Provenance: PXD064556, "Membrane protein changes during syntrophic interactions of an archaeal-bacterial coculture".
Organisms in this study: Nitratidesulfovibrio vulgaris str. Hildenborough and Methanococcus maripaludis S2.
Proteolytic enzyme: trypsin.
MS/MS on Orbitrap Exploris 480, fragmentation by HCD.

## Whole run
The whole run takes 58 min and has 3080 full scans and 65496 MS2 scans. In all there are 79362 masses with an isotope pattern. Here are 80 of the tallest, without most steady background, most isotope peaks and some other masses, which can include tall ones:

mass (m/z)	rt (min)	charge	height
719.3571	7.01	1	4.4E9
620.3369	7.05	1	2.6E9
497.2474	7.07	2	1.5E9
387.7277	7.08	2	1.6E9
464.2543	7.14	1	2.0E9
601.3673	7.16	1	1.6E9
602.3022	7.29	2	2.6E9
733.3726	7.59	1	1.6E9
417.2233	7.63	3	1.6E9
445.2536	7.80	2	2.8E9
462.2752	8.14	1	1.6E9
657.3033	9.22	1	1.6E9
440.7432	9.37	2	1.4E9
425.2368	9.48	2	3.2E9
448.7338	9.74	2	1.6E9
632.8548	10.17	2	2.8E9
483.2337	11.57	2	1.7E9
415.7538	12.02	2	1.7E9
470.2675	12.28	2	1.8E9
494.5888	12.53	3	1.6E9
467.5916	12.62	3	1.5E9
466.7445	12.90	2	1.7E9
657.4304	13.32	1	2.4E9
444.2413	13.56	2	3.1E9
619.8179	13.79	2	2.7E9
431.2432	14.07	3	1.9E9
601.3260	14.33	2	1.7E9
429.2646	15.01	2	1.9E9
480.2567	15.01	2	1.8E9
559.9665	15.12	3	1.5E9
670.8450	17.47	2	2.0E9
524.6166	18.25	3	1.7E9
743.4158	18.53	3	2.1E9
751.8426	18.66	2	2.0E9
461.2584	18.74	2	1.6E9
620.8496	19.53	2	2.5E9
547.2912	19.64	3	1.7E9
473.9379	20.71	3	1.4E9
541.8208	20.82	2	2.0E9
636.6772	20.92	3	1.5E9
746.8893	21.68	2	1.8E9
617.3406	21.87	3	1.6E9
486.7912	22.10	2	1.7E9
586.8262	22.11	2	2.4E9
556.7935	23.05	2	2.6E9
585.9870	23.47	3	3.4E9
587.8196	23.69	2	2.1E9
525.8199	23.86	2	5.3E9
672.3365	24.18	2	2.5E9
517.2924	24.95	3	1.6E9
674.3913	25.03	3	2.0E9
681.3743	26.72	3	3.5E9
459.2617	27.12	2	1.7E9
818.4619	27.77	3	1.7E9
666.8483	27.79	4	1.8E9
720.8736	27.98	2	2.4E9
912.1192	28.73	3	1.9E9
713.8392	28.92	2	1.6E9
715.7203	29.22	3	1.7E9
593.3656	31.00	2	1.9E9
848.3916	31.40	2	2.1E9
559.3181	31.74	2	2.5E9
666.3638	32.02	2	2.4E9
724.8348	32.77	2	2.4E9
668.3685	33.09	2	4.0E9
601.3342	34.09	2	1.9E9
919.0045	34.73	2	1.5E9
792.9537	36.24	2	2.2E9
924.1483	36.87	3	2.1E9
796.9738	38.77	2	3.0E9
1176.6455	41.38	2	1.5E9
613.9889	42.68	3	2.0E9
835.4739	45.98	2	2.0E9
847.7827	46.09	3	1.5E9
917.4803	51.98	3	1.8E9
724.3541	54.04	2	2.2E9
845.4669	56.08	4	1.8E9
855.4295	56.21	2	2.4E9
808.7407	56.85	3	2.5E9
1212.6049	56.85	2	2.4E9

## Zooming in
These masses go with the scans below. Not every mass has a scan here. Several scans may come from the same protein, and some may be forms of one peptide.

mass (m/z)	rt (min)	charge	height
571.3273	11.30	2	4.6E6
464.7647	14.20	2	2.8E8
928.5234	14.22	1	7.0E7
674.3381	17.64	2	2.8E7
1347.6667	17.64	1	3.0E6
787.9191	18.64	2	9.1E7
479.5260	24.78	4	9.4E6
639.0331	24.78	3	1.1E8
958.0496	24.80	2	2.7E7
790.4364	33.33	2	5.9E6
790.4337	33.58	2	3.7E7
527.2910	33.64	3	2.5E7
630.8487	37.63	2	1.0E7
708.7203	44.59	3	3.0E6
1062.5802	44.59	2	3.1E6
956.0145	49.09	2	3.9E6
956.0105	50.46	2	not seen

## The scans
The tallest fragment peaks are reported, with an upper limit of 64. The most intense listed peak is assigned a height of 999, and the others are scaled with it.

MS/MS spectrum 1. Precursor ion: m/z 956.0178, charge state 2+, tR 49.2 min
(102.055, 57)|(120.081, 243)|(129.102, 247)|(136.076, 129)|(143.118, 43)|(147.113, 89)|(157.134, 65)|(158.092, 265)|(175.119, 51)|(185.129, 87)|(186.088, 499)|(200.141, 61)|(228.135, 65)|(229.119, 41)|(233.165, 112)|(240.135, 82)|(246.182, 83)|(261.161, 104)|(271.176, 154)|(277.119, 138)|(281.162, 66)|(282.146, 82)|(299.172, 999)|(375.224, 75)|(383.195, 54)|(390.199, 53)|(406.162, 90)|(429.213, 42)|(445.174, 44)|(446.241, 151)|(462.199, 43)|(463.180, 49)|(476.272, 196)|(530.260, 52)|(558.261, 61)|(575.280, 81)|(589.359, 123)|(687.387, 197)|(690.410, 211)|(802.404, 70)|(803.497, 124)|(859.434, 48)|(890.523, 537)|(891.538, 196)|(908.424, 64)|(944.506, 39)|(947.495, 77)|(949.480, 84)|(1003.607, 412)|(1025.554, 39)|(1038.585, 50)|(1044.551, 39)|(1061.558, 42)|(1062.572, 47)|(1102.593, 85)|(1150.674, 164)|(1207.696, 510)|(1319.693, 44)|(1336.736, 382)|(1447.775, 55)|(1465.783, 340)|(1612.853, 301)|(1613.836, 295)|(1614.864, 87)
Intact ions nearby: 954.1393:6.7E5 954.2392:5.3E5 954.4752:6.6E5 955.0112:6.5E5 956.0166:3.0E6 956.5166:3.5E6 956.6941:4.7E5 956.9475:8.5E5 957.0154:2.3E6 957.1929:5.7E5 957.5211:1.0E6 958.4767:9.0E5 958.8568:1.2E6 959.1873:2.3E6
Candidate: NALFEEGFISLTLTEVK
Assignment confidence: 99%
Labelled peaks:
  102.06 immonium E
  120.08 immonium F
  129.10 y1-H2O
  147.11 y1
  157.13 int(AL-CO)
  158.09 a2
  185.13 int(AL)
  186.09 b2
  229.12 int(EV)
  233.17 int(LF-CO)
  246.18 y2
  261.16 int(LF)
  271.18 a3
  277.12 int(FE)
  281.16 b3-H2O
  282.15 b3-NH3
  299.17 b3
  375.22 y3
  406.16 int(FEE)
  429.21 b4-NH3
  446.24 b4
  463.18 int(FEEG)
  476.27 y4
  558.26 b5-NH3
  575.28 b5
  589.36 y5
  690.41 y6
  803.50 y7
  890.52 y8
  908.42 b8
  947.50 p-NH3²⁺
  1003.61 y9
  1150.67 y10
  1207.70 y11
  1336.74 y12
  1447.78 y13-H2O
  1465.78 y13
  1612.85 y14

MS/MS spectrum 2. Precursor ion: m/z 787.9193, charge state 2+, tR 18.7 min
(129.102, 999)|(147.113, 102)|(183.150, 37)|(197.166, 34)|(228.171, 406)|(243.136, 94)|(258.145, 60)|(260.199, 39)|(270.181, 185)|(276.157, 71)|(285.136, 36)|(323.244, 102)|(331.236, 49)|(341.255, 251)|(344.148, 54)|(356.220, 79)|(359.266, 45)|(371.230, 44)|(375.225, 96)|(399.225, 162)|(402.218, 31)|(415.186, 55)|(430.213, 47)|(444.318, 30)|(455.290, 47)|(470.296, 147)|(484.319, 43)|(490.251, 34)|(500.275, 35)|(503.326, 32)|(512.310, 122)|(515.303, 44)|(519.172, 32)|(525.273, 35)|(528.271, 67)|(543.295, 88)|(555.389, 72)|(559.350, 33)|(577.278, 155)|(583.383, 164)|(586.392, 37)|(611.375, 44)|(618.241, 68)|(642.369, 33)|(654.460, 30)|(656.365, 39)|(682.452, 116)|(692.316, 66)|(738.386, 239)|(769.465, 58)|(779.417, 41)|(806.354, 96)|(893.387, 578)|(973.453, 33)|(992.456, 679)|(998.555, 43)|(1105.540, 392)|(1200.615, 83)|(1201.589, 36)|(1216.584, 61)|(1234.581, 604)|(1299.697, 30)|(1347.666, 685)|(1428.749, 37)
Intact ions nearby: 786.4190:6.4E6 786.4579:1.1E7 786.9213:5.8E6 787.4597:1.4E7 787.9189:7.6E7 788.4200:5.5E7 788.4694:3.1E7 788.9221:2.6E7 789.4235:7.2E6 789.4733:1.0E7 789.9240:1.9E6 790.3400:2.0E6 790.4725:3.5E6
Candidate: VKIEIVSNDSDVEK
Assignment confidence: 99%
Labelled peaks:
  129.10 y1-H2O
  147.11 y1
  228.17 b2
  243.14 int(IE)
  258.15 y2-H2O
  276.16 y2
  323.24 b3-H2O
  341.26 b3
  344.15 int(DVE)
  356.22 int(IEI)
  371.23 int(KIE)
  375.23 y3
  455.29 int(IEIV)
  470.30 b4
  490.25 y4
  543.30 b10²⁺
  555.39 a5
  577.28 y5
  583.38 b5
  654.46 a6
  682.45 b6
  692.32 y6
  738.39 y13²⁺
  806.35 y7
  893.39 y8
  992.46 y9
  998.56 b9
  1105.54 y10
  1200.62 b11
  1216.58 y11-H2O
  1234.58 y11
  1347.67 y12

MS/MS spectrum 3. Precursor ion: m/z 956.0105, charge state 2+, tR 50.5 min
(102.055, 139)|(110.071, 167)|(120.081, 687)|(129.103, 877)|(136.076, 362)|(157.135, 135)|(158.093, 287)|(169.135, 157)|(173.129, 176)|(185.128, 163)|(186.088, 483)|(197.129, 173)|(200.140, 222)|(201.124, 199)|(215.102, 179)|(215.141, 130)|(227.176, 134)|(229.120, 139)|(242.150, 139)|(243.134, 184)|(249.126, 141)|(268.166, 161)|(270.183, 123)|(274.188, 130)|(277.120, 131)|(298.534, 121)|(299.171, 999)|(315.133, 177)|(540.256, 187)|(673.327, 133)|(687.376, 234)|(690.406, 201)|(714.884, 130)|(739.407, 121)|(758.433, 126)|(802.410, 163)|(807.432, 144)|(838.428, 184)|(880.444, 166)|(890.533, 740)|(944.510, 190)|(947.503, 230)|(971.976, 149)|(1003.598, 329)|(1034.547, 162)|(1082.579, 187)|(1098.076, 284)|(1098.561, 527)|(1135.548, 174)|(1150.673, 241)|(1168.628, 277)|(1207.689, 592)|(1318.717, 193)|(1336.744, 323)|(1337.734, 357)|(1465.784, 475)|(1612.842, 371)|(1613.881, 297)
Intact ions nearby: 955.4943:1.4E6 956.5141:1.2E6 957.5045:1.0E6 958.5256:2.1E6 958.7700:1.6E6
The same precursor as scan 1. The peaks in common include scan 1's y6, y8, y9, y10, y11, y12, y13 and y14.
Candidate: NALFEEGFISLTLTEVK
Assignment confidence: 99%
Labelled peaks:
  102.06 immonium E
  120.08 immonium F
  129.10 y1-H2O
  157.14 int(AL-CO)
  158.09 a2
  173.13 int(IS-CO)
  185.13 int(AL)
  186.09 b2
  197.13 int(LT-H2O)
  201.12 int(IS)
  215.14 int(LT)
  229.12 int(EV)
  249.13 int(FE-CO)
  277.12 int(FE)
  299.17 b3
  690.41 y6
  890.53 y8
  947.50 p-NH3²⁺
  1003.60 y9
  1150.67 y10
  1207.69 y11
  1318.72 y12-H2O
  1336.74 y12
  1465.78 y13
  1612.84 y14

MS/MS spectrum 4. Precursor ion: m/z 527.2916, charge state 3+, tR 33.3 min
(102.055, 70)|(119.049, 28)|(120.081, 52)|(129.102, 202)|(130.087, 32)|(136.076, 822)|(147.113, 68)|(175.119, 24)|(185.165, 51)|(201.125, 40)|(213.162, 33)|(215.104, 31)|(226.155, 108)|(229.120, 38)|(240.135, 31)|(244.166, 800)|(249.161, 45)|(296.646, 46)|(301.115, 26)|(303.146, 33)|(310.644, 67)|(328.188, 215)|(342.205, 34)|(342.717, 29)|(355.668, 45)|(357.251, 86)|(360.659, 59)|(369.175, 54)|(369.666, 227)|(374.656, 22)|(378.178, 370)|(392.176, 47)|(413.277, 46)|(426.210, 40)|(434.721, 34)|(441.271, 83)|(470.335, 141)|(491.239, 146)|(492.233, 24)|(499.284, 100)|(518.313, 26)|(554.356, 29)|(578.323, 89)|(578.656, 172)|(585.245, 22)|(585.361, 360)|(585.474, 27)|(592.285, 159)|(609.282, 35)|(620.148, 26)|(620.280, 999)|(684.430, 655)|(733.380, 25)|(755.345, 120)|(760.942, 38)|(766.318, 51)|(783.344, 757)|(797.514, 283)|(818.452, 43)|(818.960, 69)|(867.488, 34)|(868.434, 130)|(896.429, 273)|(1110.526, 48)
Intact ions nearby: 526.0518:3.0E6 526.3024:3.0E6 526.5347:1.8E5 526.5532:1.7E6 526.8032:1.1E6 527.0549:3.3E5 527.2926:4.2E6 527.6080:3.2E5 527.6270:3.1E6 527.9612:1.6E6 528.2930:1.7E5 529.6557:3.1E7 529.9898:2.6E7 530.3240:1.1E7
Candidate: YRGNEYLVDLLPK
Assignment confidence: 99%
Labelled peaks:
  102.06 immonium E
  129.10 y1-H2O
  130.09 y1-NH3
  136.08 immonium Y
  147.11 y1
  185.17 int(LV-CO)
  201.13 int(DL-CO)
  213.16 int(LV)
  215.10 int(VD)
  226.16 y2-H2O
  229.12 int(DL)
  244.17 y2
  301.12 int(GNE)
  303.15 b2-NH3
  310.64 b5²⁺
  328.19 int(LVD)
  342.21 int(DLL)
  342.72 y6²⁺
  357.25 y3
  392.18 b6²⁺
  441.27 int(LVDL)
  470.34 y4
  491.24 b4
  585.36 y5
  592.29 a5
  620.28 b5
  684.43 y6
  755.35 a6
  766.32 b6-NH3
  783.34 b6
  797.51 y7
  868.43 a7
  896.43 b7
  1110.53 b9

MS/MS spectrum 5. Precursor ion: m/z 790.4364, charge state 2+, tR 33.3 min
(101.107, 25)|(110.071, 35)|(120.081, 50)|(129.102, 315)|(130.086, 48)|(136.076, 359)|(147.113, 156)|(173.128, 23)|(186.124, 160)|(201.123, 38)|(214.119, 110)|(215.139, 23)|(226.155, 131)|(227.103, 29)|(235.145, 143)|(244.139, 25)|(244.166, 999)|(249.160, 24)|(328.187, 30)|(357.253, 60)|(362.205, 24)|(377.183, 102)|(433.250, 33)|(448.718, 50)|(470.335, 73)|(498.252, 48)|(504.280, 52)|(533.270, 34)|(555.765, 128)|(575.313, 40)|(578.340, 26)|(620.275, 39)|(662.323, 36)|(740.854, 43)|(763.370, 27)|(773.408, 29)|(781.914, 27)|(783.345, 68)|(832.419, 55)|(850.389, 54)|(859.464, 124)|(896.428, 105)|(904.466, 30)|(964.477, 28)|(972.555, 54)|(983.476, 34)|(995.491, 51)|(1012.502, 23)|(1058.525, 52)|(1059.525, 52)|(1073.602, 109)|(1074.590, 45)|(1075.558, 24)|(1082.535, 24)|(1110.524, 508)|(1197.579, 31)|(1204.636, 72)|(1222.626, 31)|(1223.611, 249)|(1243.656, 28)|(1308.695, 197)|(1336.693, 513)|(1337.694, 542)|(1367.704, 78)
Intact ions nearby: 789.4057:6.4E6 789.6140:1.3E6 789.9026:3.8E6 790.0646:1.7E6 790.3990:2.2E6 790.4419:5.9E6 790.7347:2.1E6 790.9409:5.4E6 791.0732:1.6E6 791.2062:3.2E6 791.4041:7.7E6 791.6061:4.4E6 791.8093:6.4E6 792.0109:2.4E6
The same neutral mass as scan 4, in a different charge state and at about the same time. Shared peaks include scan 4's b5, b6, b7, b9, y1, y2, y3 and y4.
Candidate: YRGNEYLVDLLPK
Assignment confidence: 90%
Labelled peaks:
  101.11 immonium K
  129.10 y1-H2O
  130.09 y1-NH3
  136.08 immonium Y
  147.11 y1
  226.16 y2-H2O
  244.17 y2
  328.19 int(LVD)
  357.25 y3
  448.72 b7²⁺
  470.34 y4
  498.25 b8²⁺
  555.77 b9²⁺
  620.28 b5
  781.91 p-NH3²⁺
  783.35 b6
  896.43 b7
  995.49 b8
  1082.54 a9
  1110.52 b9
  1223.61 b10
  1243.66 y11-NH3
  1308.70 a11
  1336.69 b11
  1337.69 b11+i
Probable co-eluting peptide: NVYMTLGNLAAATNK (2+), giving b2 214.12, y3 362.21, b3 377.18, y5 504.28, y6 575.31, y9 859.46, y10 972.56, y11 1073.60, y12 1204.64, y13 1367.70

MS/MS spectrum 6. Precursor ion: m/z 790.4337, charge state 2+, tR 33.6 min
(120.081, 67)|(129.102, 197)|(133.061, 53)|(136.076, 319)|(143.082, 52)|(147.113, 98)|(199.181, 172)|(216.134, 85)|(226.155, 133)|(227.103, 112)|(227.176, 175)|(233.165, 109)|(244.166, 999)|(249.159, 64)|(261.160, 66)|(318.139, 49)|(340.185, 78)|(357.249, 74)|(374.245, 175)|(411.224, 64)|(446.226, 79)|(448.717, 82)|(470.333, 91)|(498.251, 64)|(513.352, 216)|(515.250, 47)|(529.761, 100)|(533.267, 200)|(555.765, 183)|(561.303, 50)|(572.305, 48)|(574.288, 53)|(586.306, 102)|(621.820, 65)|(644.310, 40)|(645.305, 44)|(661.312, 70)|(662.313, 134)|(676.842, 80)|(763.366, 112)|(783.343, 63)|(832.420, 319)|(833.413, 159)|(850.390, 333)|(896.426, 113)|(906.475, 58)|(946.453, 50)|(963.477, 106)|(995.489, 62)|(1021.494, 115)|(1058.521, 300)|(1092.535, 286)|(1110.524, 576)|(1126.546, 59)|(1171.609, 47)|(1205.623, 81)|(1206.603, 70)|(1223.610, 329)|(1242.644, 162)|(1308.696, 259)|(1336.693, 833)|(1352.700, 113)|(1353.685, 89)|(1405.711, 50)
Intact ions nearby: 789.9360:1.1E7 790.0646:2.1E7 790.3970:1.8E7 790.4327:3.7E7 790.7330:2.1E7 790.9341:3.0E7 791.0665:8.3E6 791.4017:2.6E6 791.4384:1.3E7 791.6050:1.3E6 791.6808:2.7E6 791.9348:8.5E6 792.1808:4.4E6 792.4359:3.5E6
Same neutral mass as scan 4, in a different charge state and at about the same time. The peaks in common include scan 4's b6, b7, b9, y1, y2, y3 and y4.
Candidate: YRGNEYLVDLLPK
Assignment confidence: 99%
Labelled peaks:
  129.10 y1-H2O
  136.08 immonium Y
  147.11 y1
  199.18 int(LL-CO)
  226.16 y2-H2O
  227.18 int(LL)
  244.17 y2
  357.25 y3
  448.72 b7²⁺
  470.33 y4
  498.25 b8²⁺
  555.77 b9²⁺
  783.34 b6
  896.43 b7
  995.49 b8
  1110.52 b9
  1223.61 b10
  1308.70 a11
  1336.69 b11
Probable co-eluting peptide: AAEDKFGLPEIAYISTESKQGN (3+), giving y1 133.06, b2 143.08, y3 318.14, b5 515.25, y5 533.27, b6 662.31, b8 832.42, y8 850.39, y9 963.48, b10 1058.52, y10 1126.55, b12 1242.64

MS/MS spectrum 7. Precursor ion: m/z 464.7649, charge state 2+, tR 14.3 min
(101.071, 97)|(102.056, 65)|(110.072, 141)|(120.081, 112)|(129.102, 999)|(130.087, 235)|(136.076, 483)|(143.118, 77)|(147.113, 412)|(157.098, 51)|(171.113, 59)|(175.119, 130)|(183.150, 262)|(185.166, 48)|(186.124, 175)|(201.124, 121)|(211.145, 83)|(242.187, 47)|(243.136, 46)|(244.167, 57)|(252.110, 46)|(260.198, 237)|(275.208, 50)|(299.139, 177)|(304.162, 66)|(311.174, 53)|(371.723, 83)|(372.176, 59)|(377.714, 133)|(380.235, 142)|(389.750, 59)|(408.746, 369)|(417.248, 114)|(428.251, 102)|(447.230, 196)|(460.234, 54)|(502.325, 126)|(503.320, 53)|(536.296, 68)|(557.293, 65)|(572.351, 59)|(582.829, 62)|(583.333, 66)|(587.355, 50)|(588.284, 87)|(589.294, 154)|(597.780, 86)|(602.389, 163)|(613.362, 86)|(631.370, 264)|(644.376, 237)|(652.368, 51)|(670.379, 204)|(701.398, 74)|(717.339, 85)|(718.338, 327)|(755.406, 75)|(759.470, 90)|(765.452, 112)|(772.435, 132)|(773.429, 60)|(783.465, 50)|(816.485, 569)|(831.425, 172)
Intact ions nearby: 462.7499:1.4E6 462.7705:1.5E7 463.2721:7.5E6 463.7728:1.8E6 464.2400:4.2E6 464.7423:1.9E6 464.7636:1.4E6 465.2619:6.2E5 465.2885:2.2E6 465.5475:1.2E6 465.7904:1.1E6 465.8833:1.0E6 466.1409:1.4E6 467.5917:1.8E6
Candidate: GVQGGIIER
Assignment confidence: 99%
Labelled peaks:
  101.07 immonium Q
  102.06 immonium E
  129.10 a2
  157.10 b2
  175.12 y1
  304.16 y2
  377.71 y7-H2O²⁺
  417.25 y3
  587.36 y5
  644.38 y6
  755.41 y7-NH3
  772.44 y7

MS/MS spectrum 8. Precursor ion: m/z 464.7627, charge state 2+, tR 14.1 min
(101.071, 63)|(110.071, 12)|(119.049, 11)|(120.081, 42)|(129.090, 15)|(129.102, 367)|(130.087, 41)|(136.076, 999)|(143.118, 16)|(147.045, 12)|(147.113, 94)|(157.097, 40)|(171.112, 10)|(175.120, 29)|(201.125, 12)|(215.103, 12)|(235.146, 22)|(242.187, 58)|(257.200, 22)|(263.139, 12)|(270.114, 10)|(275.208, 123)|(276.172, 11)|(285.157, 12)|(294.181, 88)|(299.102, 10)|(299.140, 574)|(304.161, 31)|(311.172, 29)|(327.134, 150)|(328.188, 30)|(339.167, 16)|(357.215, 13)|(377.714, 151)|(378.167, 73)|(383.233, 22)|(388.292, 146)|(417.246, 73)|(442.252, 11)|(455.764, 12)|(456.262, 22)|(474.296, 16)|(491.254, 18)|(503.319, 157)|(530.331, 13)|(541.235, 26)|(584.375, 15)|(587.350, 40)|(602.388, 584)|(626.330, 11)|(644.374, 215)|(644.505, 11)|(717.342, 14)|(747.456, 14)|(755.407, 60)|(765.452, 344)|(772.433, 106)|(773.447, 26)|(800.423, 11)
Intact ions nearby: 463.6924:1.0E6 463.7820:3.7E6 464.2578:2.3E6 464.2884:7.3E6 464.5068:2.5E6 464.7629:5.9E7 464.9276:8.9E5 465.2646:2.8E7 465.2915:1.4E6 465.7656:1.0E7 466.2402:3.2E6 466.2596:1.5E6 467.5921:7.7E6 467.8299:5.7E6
Same precursor as scan 7 and at about the same time. Shared peaks include that scan's b2, y1, y2, y3, y5, y6 and y7.
Candidate: GVQGGIIER
Assignment confidence: 90%
Labelled peaks:
  101.07 immonium Q
  129.10 a2
  157.10 b2
  175.12 y1
  285.16 b3
  294.18 y5²⁺
  304.16 y2
  377.71 y7-H2O²⁺
  417.25 y3
  455.76 p-H2O²⁺
  530.33 y4
  587.35 y5
  644.37 y6
  755.41 y7-NH3
  772.43 y7
Probable co-eluting peptide: YYVDIKK (2+), giving y1 147.11, y2 275.21, b2 327.13, y3 388.29, y4 503.32, y5 602.39, y6 765.45

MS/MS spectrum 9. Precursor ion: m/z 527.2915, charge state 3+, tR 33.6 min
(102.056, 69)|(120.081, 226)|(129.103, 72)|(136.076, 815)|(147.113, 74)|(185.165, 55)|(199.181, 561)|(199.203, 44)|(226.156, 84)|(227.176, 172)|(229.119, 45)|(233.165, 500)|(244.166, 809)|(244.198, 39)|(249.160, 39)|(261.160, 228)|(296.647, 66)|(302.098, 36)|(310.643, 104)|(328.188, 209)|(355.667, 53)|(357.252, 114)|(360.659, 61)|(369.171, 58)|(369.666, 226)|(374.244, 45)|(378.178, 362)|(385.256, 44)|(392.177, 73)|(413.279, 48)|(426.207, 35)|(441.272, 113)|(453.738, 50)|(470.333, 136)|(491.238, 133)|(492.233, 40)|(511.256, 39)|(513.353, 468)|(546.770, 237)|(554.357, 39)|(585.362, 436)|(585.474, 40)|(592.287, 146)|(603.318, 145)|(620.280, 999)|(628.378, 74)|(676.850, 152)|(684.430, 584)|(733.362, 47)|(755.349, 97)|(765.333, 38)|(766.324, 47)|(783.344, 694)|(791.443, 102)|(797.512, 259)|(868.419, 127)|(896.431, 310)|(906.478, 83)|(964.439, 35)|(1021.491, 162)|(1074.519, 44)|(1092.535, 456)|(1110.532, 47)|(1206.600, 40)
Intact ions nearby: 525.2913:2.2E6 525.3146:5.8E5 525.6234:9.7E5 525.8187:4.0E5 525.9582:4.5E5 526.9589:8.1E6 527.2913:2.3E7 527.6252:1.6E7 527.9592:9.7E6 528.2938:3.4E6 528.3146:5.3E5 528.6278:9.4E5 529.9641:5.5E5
The same neutral mass as scan 6, at another charge and at about the same time. Recurring here: scan 6's b6, b7, b9, y1, y2, y3 and y4.
Candidate: YRGNEYLVDLLPK
Assignment confidence: 99%
Labelled peaks:
  102.06 immonium E
  129.10 y1-H2O
  136.08 immonium Y
  147.11 y1
  199.18 int(LL-CO)
  226.16 y2-H2O
  227.18 int(LL)
  229.12 int(DL)
  244.17 y2
  310.64 b5²⁺
  328.19 int(LVD)
  357.25 y3
  392.18 b6²⁺
  441.27 int(LVDL)
  470.33 y4
  491.24 b4
  585.36 y5
  592.29 a5
  620.28 b5
  684.43 y6
  755.35 a6
  765.33 b6-H2O
  766.32 b6-NH3
  783.34 b6
  797.51 y7
  896.43 b7
  1110.53 b9

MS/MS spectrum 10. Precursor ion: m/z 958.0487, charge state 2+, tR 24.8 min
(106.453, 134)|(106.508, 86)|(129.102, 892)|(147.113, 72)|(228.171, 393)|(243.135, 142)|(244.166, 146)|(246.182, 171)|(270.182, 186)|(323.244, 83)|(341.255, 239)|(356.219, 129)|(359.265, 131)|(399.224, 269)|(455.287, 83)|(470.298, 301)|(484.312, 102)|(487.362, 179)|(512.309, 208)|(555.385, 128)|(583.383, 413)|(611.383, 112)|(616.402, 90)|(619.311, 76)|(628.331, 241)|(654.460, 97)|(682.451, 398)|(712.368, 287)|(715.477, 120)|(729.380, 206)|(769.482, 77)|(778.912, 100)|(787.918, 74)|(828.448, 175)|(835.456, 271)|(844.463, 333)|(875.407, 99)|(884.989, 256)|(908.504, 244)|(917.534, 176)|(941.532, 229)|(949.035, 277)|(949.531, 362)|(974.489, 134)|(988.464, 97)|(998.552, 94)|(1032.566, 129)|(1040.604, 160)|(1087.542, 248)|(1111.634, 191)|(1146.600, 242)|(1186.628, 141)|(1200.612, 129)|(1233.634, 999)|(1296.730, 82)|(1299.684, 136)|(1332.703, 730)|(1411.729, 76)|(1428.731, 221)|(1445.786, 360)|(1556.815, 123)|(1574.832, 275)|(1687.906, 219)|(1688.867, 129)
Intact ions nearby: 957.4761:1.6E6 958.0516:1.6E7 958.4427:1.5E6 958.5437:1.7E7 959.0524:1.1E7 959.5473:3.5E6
Compared with scan 2, the neutral mass is about 340.26 Da heavier. Shared peaks include that scan's b2, b3, b4, b5, b6, b9, b11 and y1. Shifted by that mass: that scan's y2 to 616.40 (y5 here), y3 to 715.48 (y6 here), y5 to 917.53 (y8 here), y6 to 1032.57 (y9 here), y7 to 1146.60 (y10 here).
Candidate: VKIEIVSNDSDVEKIVK
Assignment confidence: 99%
Labelled peaks:
  129.10 y1-H2O
  147.11 y1
  228.17 b2
  243.14 int(IE)
  246.18 y2
  323.24 b3-H2O
  341.26 b3
  356.22 int(IEI)
  359.27 y3
  455.29 int(IEIV)
  470.30 b4
  484.31 int(KIEI)
  487.36 y4
  555.39 a5
  583.38 b5
  616.40 y5
  654.46 a6
  682.45 b6
  715.48 y6
  769.48 b7
  778.91 b14²⁺
  787.92 y14²⁺
  835.46 b15²⁺
  844.46 y15²⁺
  884.99 b16²⁺
  908.50 y16²⁺
  917.53 y8
  949.04 p-H2O²⁺
  949.53 p-NH3²⁺
  998.55 b9
  1032.57 y9
  1146.60 y10
  1200.61 b11
  1233.63 y11
  1299.68 b12
  1332.70 y12
  1428.73 b13
  1445.79 y13
  1556.82 b14
  1574.83 y14
  1687.91 y15
Probable co-eluting peptide: VKFEDNAAVIVTPEGTPK (2+), giving y2 244.17, b5 619.31, y6 628.33, y7 729.38, y8 828.45, y9 941.53, b9 974.49, y10 1040.60, y11 1111.63

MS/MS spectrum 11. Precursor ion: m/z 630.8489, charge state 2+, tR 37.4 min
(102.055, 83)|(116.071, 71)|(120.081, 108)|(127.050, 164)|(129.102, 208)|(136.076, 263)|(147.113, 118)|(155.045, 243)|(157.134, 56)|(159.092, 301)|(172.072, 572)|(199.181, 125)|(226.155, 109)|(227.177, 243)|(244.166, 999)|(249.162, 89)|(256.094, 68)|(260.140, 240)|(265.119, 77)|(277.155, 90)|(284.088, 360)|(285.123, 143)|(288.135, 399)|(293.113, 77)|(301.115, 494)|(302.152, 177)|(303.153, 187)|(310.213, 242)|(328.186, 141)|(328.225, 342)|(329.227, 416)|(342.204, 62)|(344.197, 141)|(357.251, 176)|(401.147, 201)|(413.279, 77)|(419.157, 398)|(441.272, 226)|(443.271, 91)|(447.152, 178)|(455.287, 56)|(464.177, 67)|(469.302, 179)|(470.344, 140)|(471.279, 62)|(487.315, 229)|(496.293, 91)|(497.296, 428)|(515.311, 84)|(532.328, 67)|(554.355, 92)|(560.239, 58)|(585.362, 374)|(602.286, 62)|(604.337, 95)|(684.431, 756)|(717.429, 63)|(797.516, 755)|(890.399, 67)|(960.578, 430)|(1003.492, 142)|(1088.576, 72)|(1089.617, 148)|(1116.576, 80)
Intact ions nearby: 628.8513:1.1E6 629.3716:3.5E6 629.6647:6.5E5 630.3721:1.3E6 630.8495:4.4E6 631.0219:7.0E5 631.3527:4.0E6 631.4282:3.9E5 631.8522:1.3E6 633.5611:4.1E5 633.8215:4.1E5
Against scan 9, this peptide measures about 319.17 Da lighter. The peaks in common include scan 9's y1, y2, y3, y5, y6 and y7. Moved by the same mass: that scan's b4 to 172.07 (b2 here), b5 to 301.12 (b3 here), b6 to 464.18 (b4 here).
Candidate: GNEYLVDLLPK
Assignment confidence: 99%
Labelled peaks:
  102.06 immonium E
  129.10 y1-H2O
  136.08 immonium Y
  147.11 y1
  155.05 b2-NH3
  172.07 b2
  199.18 int(LL-CO)
  226.16 y2-H2O
  227.18 int(LL)
  244.17 y2
  249.16 int(YL-CO)
  265.12 int(EY-CO)
  277.16 int(YL)
  284.09 b3-NH3
  293.11 int(EY)
  301.12 b3
  328.19 int(LVD)
  342.20 int(DLL)
  357.25 y3
  441.27 int(LVDL)
  447.15 b4-NH3
  464.18 b4
  560.24 b5-NH3
  585.36 y5
  684.43 y6
  797.52 y7
  960.58 y8
  1089.62 y9

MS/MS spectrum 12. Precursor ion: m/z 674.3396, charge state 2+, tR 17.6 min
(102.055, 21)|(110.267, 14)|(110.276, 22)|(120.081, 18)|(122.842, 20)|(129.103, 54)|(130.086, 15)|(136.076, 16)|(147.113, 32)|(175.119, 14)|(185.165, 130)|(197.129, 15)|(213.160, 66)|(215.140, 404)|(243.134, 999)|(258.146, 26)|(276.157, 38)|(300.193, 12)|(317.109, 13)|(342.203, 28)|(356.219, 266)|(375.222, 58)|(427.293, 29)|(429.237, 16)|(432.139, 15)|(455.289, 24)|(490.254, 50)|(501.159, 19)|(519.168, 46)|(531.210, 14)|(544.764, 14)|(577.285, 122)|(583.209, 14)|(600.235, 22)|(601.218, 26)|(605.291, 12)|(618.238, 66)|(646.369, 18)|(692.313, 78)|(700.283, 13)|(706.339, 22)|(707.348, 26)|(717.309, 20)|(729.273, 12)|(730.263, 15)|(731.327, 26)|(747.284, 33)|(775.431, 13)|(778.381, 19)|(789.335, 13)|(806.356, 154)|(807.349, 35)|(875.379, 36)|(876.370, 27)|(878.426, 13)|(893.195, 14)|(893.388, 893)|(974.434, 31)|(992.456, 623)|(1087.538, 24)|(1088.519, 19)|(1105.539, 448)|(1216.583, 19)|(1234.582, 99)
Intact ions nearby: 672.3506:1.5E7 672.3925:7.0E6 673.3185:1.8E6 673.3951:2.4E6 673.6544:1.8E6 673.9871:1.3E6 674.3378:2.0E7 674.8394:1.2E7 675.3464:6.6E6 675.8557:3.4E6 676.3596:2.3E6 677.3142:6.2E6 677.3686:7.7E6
Against scan 2, the neutral mass is about 227.16 Da lighter. The peaks in common include that scan's y4, y5, y6, y7, y8, y9, y10 and y11. Moved by the same mass: scan 2's b4 to 243.13 (b2 here), b5 to 356.22 (b3 here), b6 to 455.29 (b4 here).
Candidate: IEIVSNDSDVEK
Assignment confidence: 99%
Labelled peaks:
  102.06 immonium E
  129.10 y1-H2O
  130.09 y1-NH3
  147.11 y1
  185.17 int(IV-CO)
  213.16 int(IV)
  215.14 a2
  243.13 b2
  258.15 y2-H2O
  276.16 y2
  300.19 int(IVS)
  317.11 int(SND)
  342.20 int(EIV)
  356.22 b3
  375.22 y3
  427.29 a4
  429.24 int(EIVS)
  432.14 int(NDSD)
  455.29 b4
  490.25 y4
  544.76 y10-NH3²⁺
  577.29 y5
  692.31 y6
  789.34 y7-NH3
  806.36 y7
  875.38 y8-H2O
  893.39 y8
  992.46 y9
  1087.54 y10-H2O
  1088.52 y10-NH3
  1105.54 y10
  1216.58 y11-H2O
  1234.58 y11

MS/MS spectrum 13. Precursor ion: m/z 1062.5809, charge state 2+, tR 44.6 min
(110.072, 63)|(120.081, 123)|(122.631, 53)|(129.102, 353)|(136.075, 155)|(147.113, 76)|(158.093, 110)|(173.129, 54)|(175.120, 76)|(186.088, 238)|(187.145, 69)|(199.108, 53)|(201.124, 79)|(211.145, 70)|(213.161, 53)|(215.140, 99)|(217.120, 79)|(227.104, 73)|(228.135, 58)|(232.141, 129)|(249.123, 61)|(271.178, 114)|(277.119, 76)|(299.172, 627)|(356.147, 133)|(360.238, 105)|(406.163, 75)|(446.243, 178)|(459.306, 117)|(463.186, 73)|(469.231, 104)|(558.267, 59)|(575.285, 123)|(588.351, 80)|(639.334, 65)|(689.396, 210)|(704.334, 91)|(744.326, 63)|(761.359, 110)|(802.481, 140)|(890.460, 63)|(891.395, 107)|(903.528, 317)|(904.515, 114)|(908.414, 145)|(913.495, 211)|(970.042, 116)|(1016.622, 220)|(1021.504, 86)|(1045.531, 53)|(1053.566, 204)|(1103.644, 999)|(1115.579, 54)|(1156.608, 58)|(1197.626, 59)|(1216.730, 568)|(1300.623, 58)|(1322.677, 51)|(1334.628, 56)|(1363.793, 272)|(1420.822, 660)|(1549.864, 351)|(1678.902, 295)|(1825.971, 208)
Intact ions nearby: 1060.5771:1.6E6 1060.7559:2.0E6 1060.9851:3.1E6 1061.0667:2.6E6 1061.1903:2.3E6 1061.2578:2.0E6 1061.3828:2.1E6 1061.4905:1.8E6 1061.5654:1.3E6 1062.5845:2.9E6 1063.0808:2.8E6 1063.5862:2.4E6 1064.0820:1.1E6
Compared with scan 1, this peptide measures about 213.13 Da heavier. The peaks in common include that scan's b2, b3, b4, b5 and b8. Shifted by that mass: that scan's y1 to 360.24 (y3 here), y2 to 459.31 (y4 here), y3 to 588.35 (y5 here), y4 to 689.40 (y6 here), y5 to 802.48 (y7 here).
Candidate: NALFEEGFISLTLTEVKGR
Assignment confidence: 99%
Labelled peaks:
  120.08 immonium F
  158.09 a2
  173.13 int(IS-CO)
  175.12 y1
  186.09 b2
  187.15 int(LT-CO)
  201.12 int(IS)
  215.14 int(LT)
  232.14 y2
  249.12 int(FE-CO)
  271.18 a3
  277.12 int(FE)
  299.17 b3
  360.24 y3
  406.16 int(FEE)
  446.24 b4
  459.31 y4
  463.19 int(FEEG)
  558.27 b5-NH3
  575.29 b5
  588.35 y5
  689.40 y6
  704.33 b6
  744.33 b7-NH3
  761.36 b7
  802.48 y7
  891.40 b8-NH3
  903.53 y8
  908.41 b8
  913.50 y16²⁺
  970.04 y17²⁺
  1016.62 y9
  1021.50 b9
  1053.57 p-H2O²⁺
  1103.64 y10
  1216.73 y11
  1322.68 b12
  1363.79 y12
  1420.82 y13
  1549.86 y14
  1678.90 y15
  1825.97 y16

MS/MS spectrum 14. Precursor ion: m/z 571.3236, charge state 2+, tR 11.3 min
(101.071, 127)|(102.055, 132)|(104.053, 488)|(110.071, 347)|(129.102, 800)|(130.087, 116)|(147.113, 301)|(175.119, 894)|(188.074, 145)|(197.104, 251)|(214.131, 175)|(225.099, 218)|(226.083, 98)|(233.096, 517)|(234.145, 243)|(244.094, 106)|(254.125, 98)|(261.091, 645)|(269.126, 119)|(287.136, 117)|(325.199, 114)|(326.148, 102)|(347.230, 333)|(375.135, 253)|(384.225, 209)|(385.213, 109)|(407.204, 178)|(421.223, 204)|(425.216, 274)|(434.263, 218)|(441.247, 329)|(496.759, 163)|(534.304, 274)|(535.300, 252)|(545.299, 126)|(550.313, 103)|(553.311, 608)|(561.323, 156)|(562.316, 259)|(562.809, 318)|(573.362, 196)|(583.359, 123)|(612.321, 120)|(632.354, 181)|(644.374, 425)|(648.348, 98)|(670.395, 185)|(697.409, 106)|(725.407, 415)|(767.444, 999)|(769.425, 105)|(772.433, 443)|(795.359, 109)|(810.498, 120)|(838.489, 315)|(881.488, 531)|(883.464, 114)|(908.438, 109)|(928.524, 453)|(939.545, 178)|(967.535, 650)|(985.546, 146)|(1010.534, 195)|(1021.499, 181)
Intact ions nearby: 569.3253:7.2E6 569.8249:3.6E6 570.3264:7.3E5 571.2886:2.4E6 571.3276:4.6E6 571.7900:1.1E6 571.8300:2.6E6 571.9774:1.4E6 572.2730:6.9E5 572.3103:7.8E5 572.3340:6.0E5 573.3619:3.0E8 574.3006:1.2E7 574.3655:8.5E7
Relative to scan 7, the neutral mass is about 213.12 Da heavier. Shared peaks include that scan's y1, y6 and y7.
Candidate: GRGVQGGIIER
Assignment confidence: 90%
Labelled peaks:
  101.07 immonium Q
  102.06 immonium E
  175.12 y1
  197.10 b2-NH3
  214.13 b2
  254.13 b3-NH3
  287.14 y2-NH3
  534.30 y10-NH3²⁺
  562.81 p-NH3²⁺
  612.32 b7
  644.37 y6
  697.41 a8
  725.41 b8
  772.43 y7
  810.50 a9
  838.49 b9
  928.52 y9
  939.55 a10
  967.54 b10
Probable co-eluting peptide: MENPSHVISK (2+), giving y1 147.11, y2 234.15, b2 261.09, y3 347.23, b3 375.14, y5 583.36, y6 670.40, y7 767.44, y8 881.49, b8 908.44, y9 1010.53

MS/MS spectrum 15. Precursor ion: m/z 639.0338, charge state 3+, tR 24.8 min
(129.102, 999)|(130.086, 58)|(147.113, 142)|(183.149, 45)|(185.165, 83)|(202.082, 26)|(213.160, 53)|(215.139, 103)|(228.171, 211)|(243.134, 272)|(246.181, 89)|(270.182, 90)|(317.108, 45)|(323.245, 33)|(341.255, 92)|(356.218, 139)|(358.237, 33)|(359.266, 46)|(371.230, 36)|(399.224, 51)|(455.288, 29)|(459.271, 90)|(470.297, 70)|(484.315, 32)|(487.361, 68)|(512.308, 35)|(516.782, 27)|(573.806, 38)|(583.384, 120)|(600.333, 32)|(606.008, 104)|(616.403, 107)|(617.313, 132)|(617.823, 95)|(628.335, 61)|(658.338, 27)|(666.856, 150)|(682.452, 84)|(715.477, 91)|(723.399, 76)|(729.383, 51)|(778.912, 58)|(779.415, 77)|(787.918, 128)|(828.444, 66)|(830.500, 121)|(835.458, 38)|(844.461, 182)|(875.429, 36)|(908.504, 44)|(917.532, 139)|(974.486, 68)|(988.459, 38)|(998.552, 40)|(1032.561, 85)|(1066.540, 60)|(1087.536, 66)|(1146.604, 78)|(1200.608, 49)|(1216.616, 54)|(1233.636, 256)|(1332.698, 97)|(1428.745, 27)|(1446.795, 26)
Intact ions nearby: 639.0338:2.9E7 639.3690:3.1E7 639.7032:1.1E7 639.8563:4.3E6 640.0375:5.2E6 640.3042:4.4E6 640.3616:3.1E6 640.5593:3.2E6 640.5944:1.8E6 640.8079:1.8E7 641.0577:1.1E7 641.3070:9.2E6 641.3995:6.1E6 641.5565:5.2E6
The same neutral mass as scan 10, in a different charge state and at about the same time. The peaks in common include that scan's y8, y9, y10, y11, y12, y14²⁺, y15²⁺ and y16²⁺.
Candidate: VKIEIVSNDSDVEKIVK
Assignment confidence: 99%
Labelled peaks:
  129.10 y1-H2O
  130.09 y1-NH3
  147.11 y1
  185.17 int(IV-CO)
  202.08 int(SN)
  213.16 int(IV)
  215.14 int(IE-CO)
  228.17 b2
  243.13 int(IE)
  246.18 y2
  317.11 int(SND)
  323.25 b3-H2O
  341.26 b3
  356.22 int(IEI)
  358.24 y6²⁺
  359.27 y3
  371.23 int(KIE)
  455.29 int(IEIV)
  459.27 y8²⁺
  470.30 b4
  484.32 int(KIEI)
  487.36 y4
  516.78 y9²⁺
  573.81 y10²⁺
  583.38 b5
  606.01 y16³⁺
  616.40 y5
  617.31 y11²⁺
  658.34 y12-NH3²⁺
  666.86 y12²⁺
  682.45 b6
  715.48 y6
  723.40 y13²⁺
  778.91 b14²⁺
  779.42 b14²⁺+i
  787.92 y14²⁺
  830.50 y7
  835.46 b15²⁺
  844.46 y15²⁺
  908.50 y16²⁺
  917.53 y8
  998.55 b9
  1032.56 y9
  1146.60 y10
  1200.61 b11
  1216.62 y11-NH3
  1233.64 y11
  1332.70 y12
Probable co-eluting peptide: VKFEDNAAVIVTPEGTPK (3+), giving y6 628.34, y7 729.38, y8 828.44, b8 875.43

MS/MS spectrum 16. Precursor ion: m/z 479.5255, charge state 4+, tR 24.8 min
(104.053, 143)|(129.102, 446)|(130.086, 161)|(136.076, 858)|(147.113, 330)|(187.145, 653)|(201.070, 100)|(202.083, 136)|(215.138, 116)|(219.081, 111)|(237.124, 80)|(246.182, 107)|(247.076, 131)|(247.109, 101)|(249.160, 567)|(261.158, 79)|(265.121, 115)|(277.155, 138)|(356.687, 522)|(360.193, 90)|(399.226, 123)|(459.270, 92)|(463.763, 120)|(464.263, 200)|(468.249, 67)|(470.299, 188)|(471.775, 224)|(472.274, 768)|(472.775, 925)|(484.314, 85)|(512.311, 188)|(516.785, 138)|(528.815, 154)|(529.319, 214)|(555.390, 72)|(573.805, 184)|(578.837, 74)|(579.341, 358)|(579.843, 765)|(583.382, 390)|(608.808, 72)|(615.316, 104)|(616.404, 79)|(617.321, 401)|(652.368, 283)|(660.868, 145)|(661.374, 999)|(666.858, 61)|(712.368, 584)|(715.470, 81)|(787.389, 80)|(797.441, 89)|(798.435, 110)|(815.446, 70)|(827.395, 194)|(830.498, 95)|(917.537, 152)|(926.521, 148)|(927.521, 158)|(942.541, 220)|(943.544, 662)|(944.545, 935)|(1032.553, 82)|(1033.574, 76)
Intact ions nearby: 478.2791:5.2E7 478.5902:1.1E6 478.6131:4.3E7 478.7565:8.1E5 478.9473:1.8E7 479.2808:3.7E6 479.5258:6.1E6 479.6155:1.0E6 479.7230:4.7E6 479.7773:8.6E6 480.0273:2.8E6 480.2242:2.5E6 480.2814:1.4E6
The same neutral mass as scan 15, in a different charge state and at about the same time. Recurring here: that scan's y7, y8, y8²⁺, y9, y9²⁺, y10²⁺, y11²⁺ and y12²⁺.
Candidate: VKIEIVSNDSDVEKIVK
Assignment confidence: 99%
Labelled peaks:
  129.10 y1-H2O
  130.09 y1-NH3
  147.11 y1
  246.18 y2
  459.27 y8²⁺
  470.30 b4
  516.79 y9²⁺
  555.39 a5
  573.81 y10²⁺
  583.38 b5
  608.81 y11-NH3²⁺
  616.40 y5
  617.32 y11²⁺
  666.86 y12²⁺
  715.47 y6
  830.50 y7
  917.54 y8
  1032.55 y9
Probable co-eluting peptide: MDPFGTYK (2+), giving b2 247.08, y4 468.25, y5 615.32, y6 712.37, y7 827.40

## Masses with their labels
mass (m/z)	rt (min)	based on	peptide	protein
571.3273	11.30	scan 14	GRGVQGGIIER	glnB
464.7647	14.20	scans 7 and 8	GVQGGIIER	glnB
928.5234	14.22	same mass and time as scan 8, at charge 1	GVQGGIIER	glnB
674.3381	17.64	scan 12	IEIVSNDSDVEK	glnB
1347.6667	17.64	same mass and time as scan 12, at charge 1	IEIVSNDSDVEK	glnB
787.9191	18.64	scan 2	VKIEIVSNDSDVEK	glnB
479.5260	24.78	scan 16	VKIEIVSNDSDVEKIVK	glnB
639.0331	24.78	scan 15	VKIEIVSNDSDVEKIVK	glnB
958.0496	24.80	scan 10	VKIEIVSNDSDVEKIVK	glnB
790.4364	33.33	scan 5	YRGNEYLVDLLPK	glnB
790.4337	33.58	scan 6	YRGNEYLVDLLPK	glnB
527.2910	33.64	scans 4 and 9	YRGNEYLVDLLPK	glnB
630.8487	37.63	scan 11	GNEYLVDLLPK	glnB
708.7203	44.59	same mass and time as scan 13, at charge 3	NALFEEGFISLTLTEVKGR	glnB
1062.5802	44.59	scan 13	NALFEEGFISLTLTEVKGR	glnB
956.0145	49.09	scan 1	NALFEEGFISLTLTEVK	glnB
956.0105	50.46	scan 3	NALFEEGFISLTLTEVK	glnB

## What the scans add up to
- Scans 1, 2, 3, 4, 5, 6, 7, 8, 9, 10, 11, 12, 13, 14, 15 and 16: 9 peptides of Nitrogen regulatory protein P-II (glnB, Q6M151). These scans cover residues 18-75 of its 112 residues.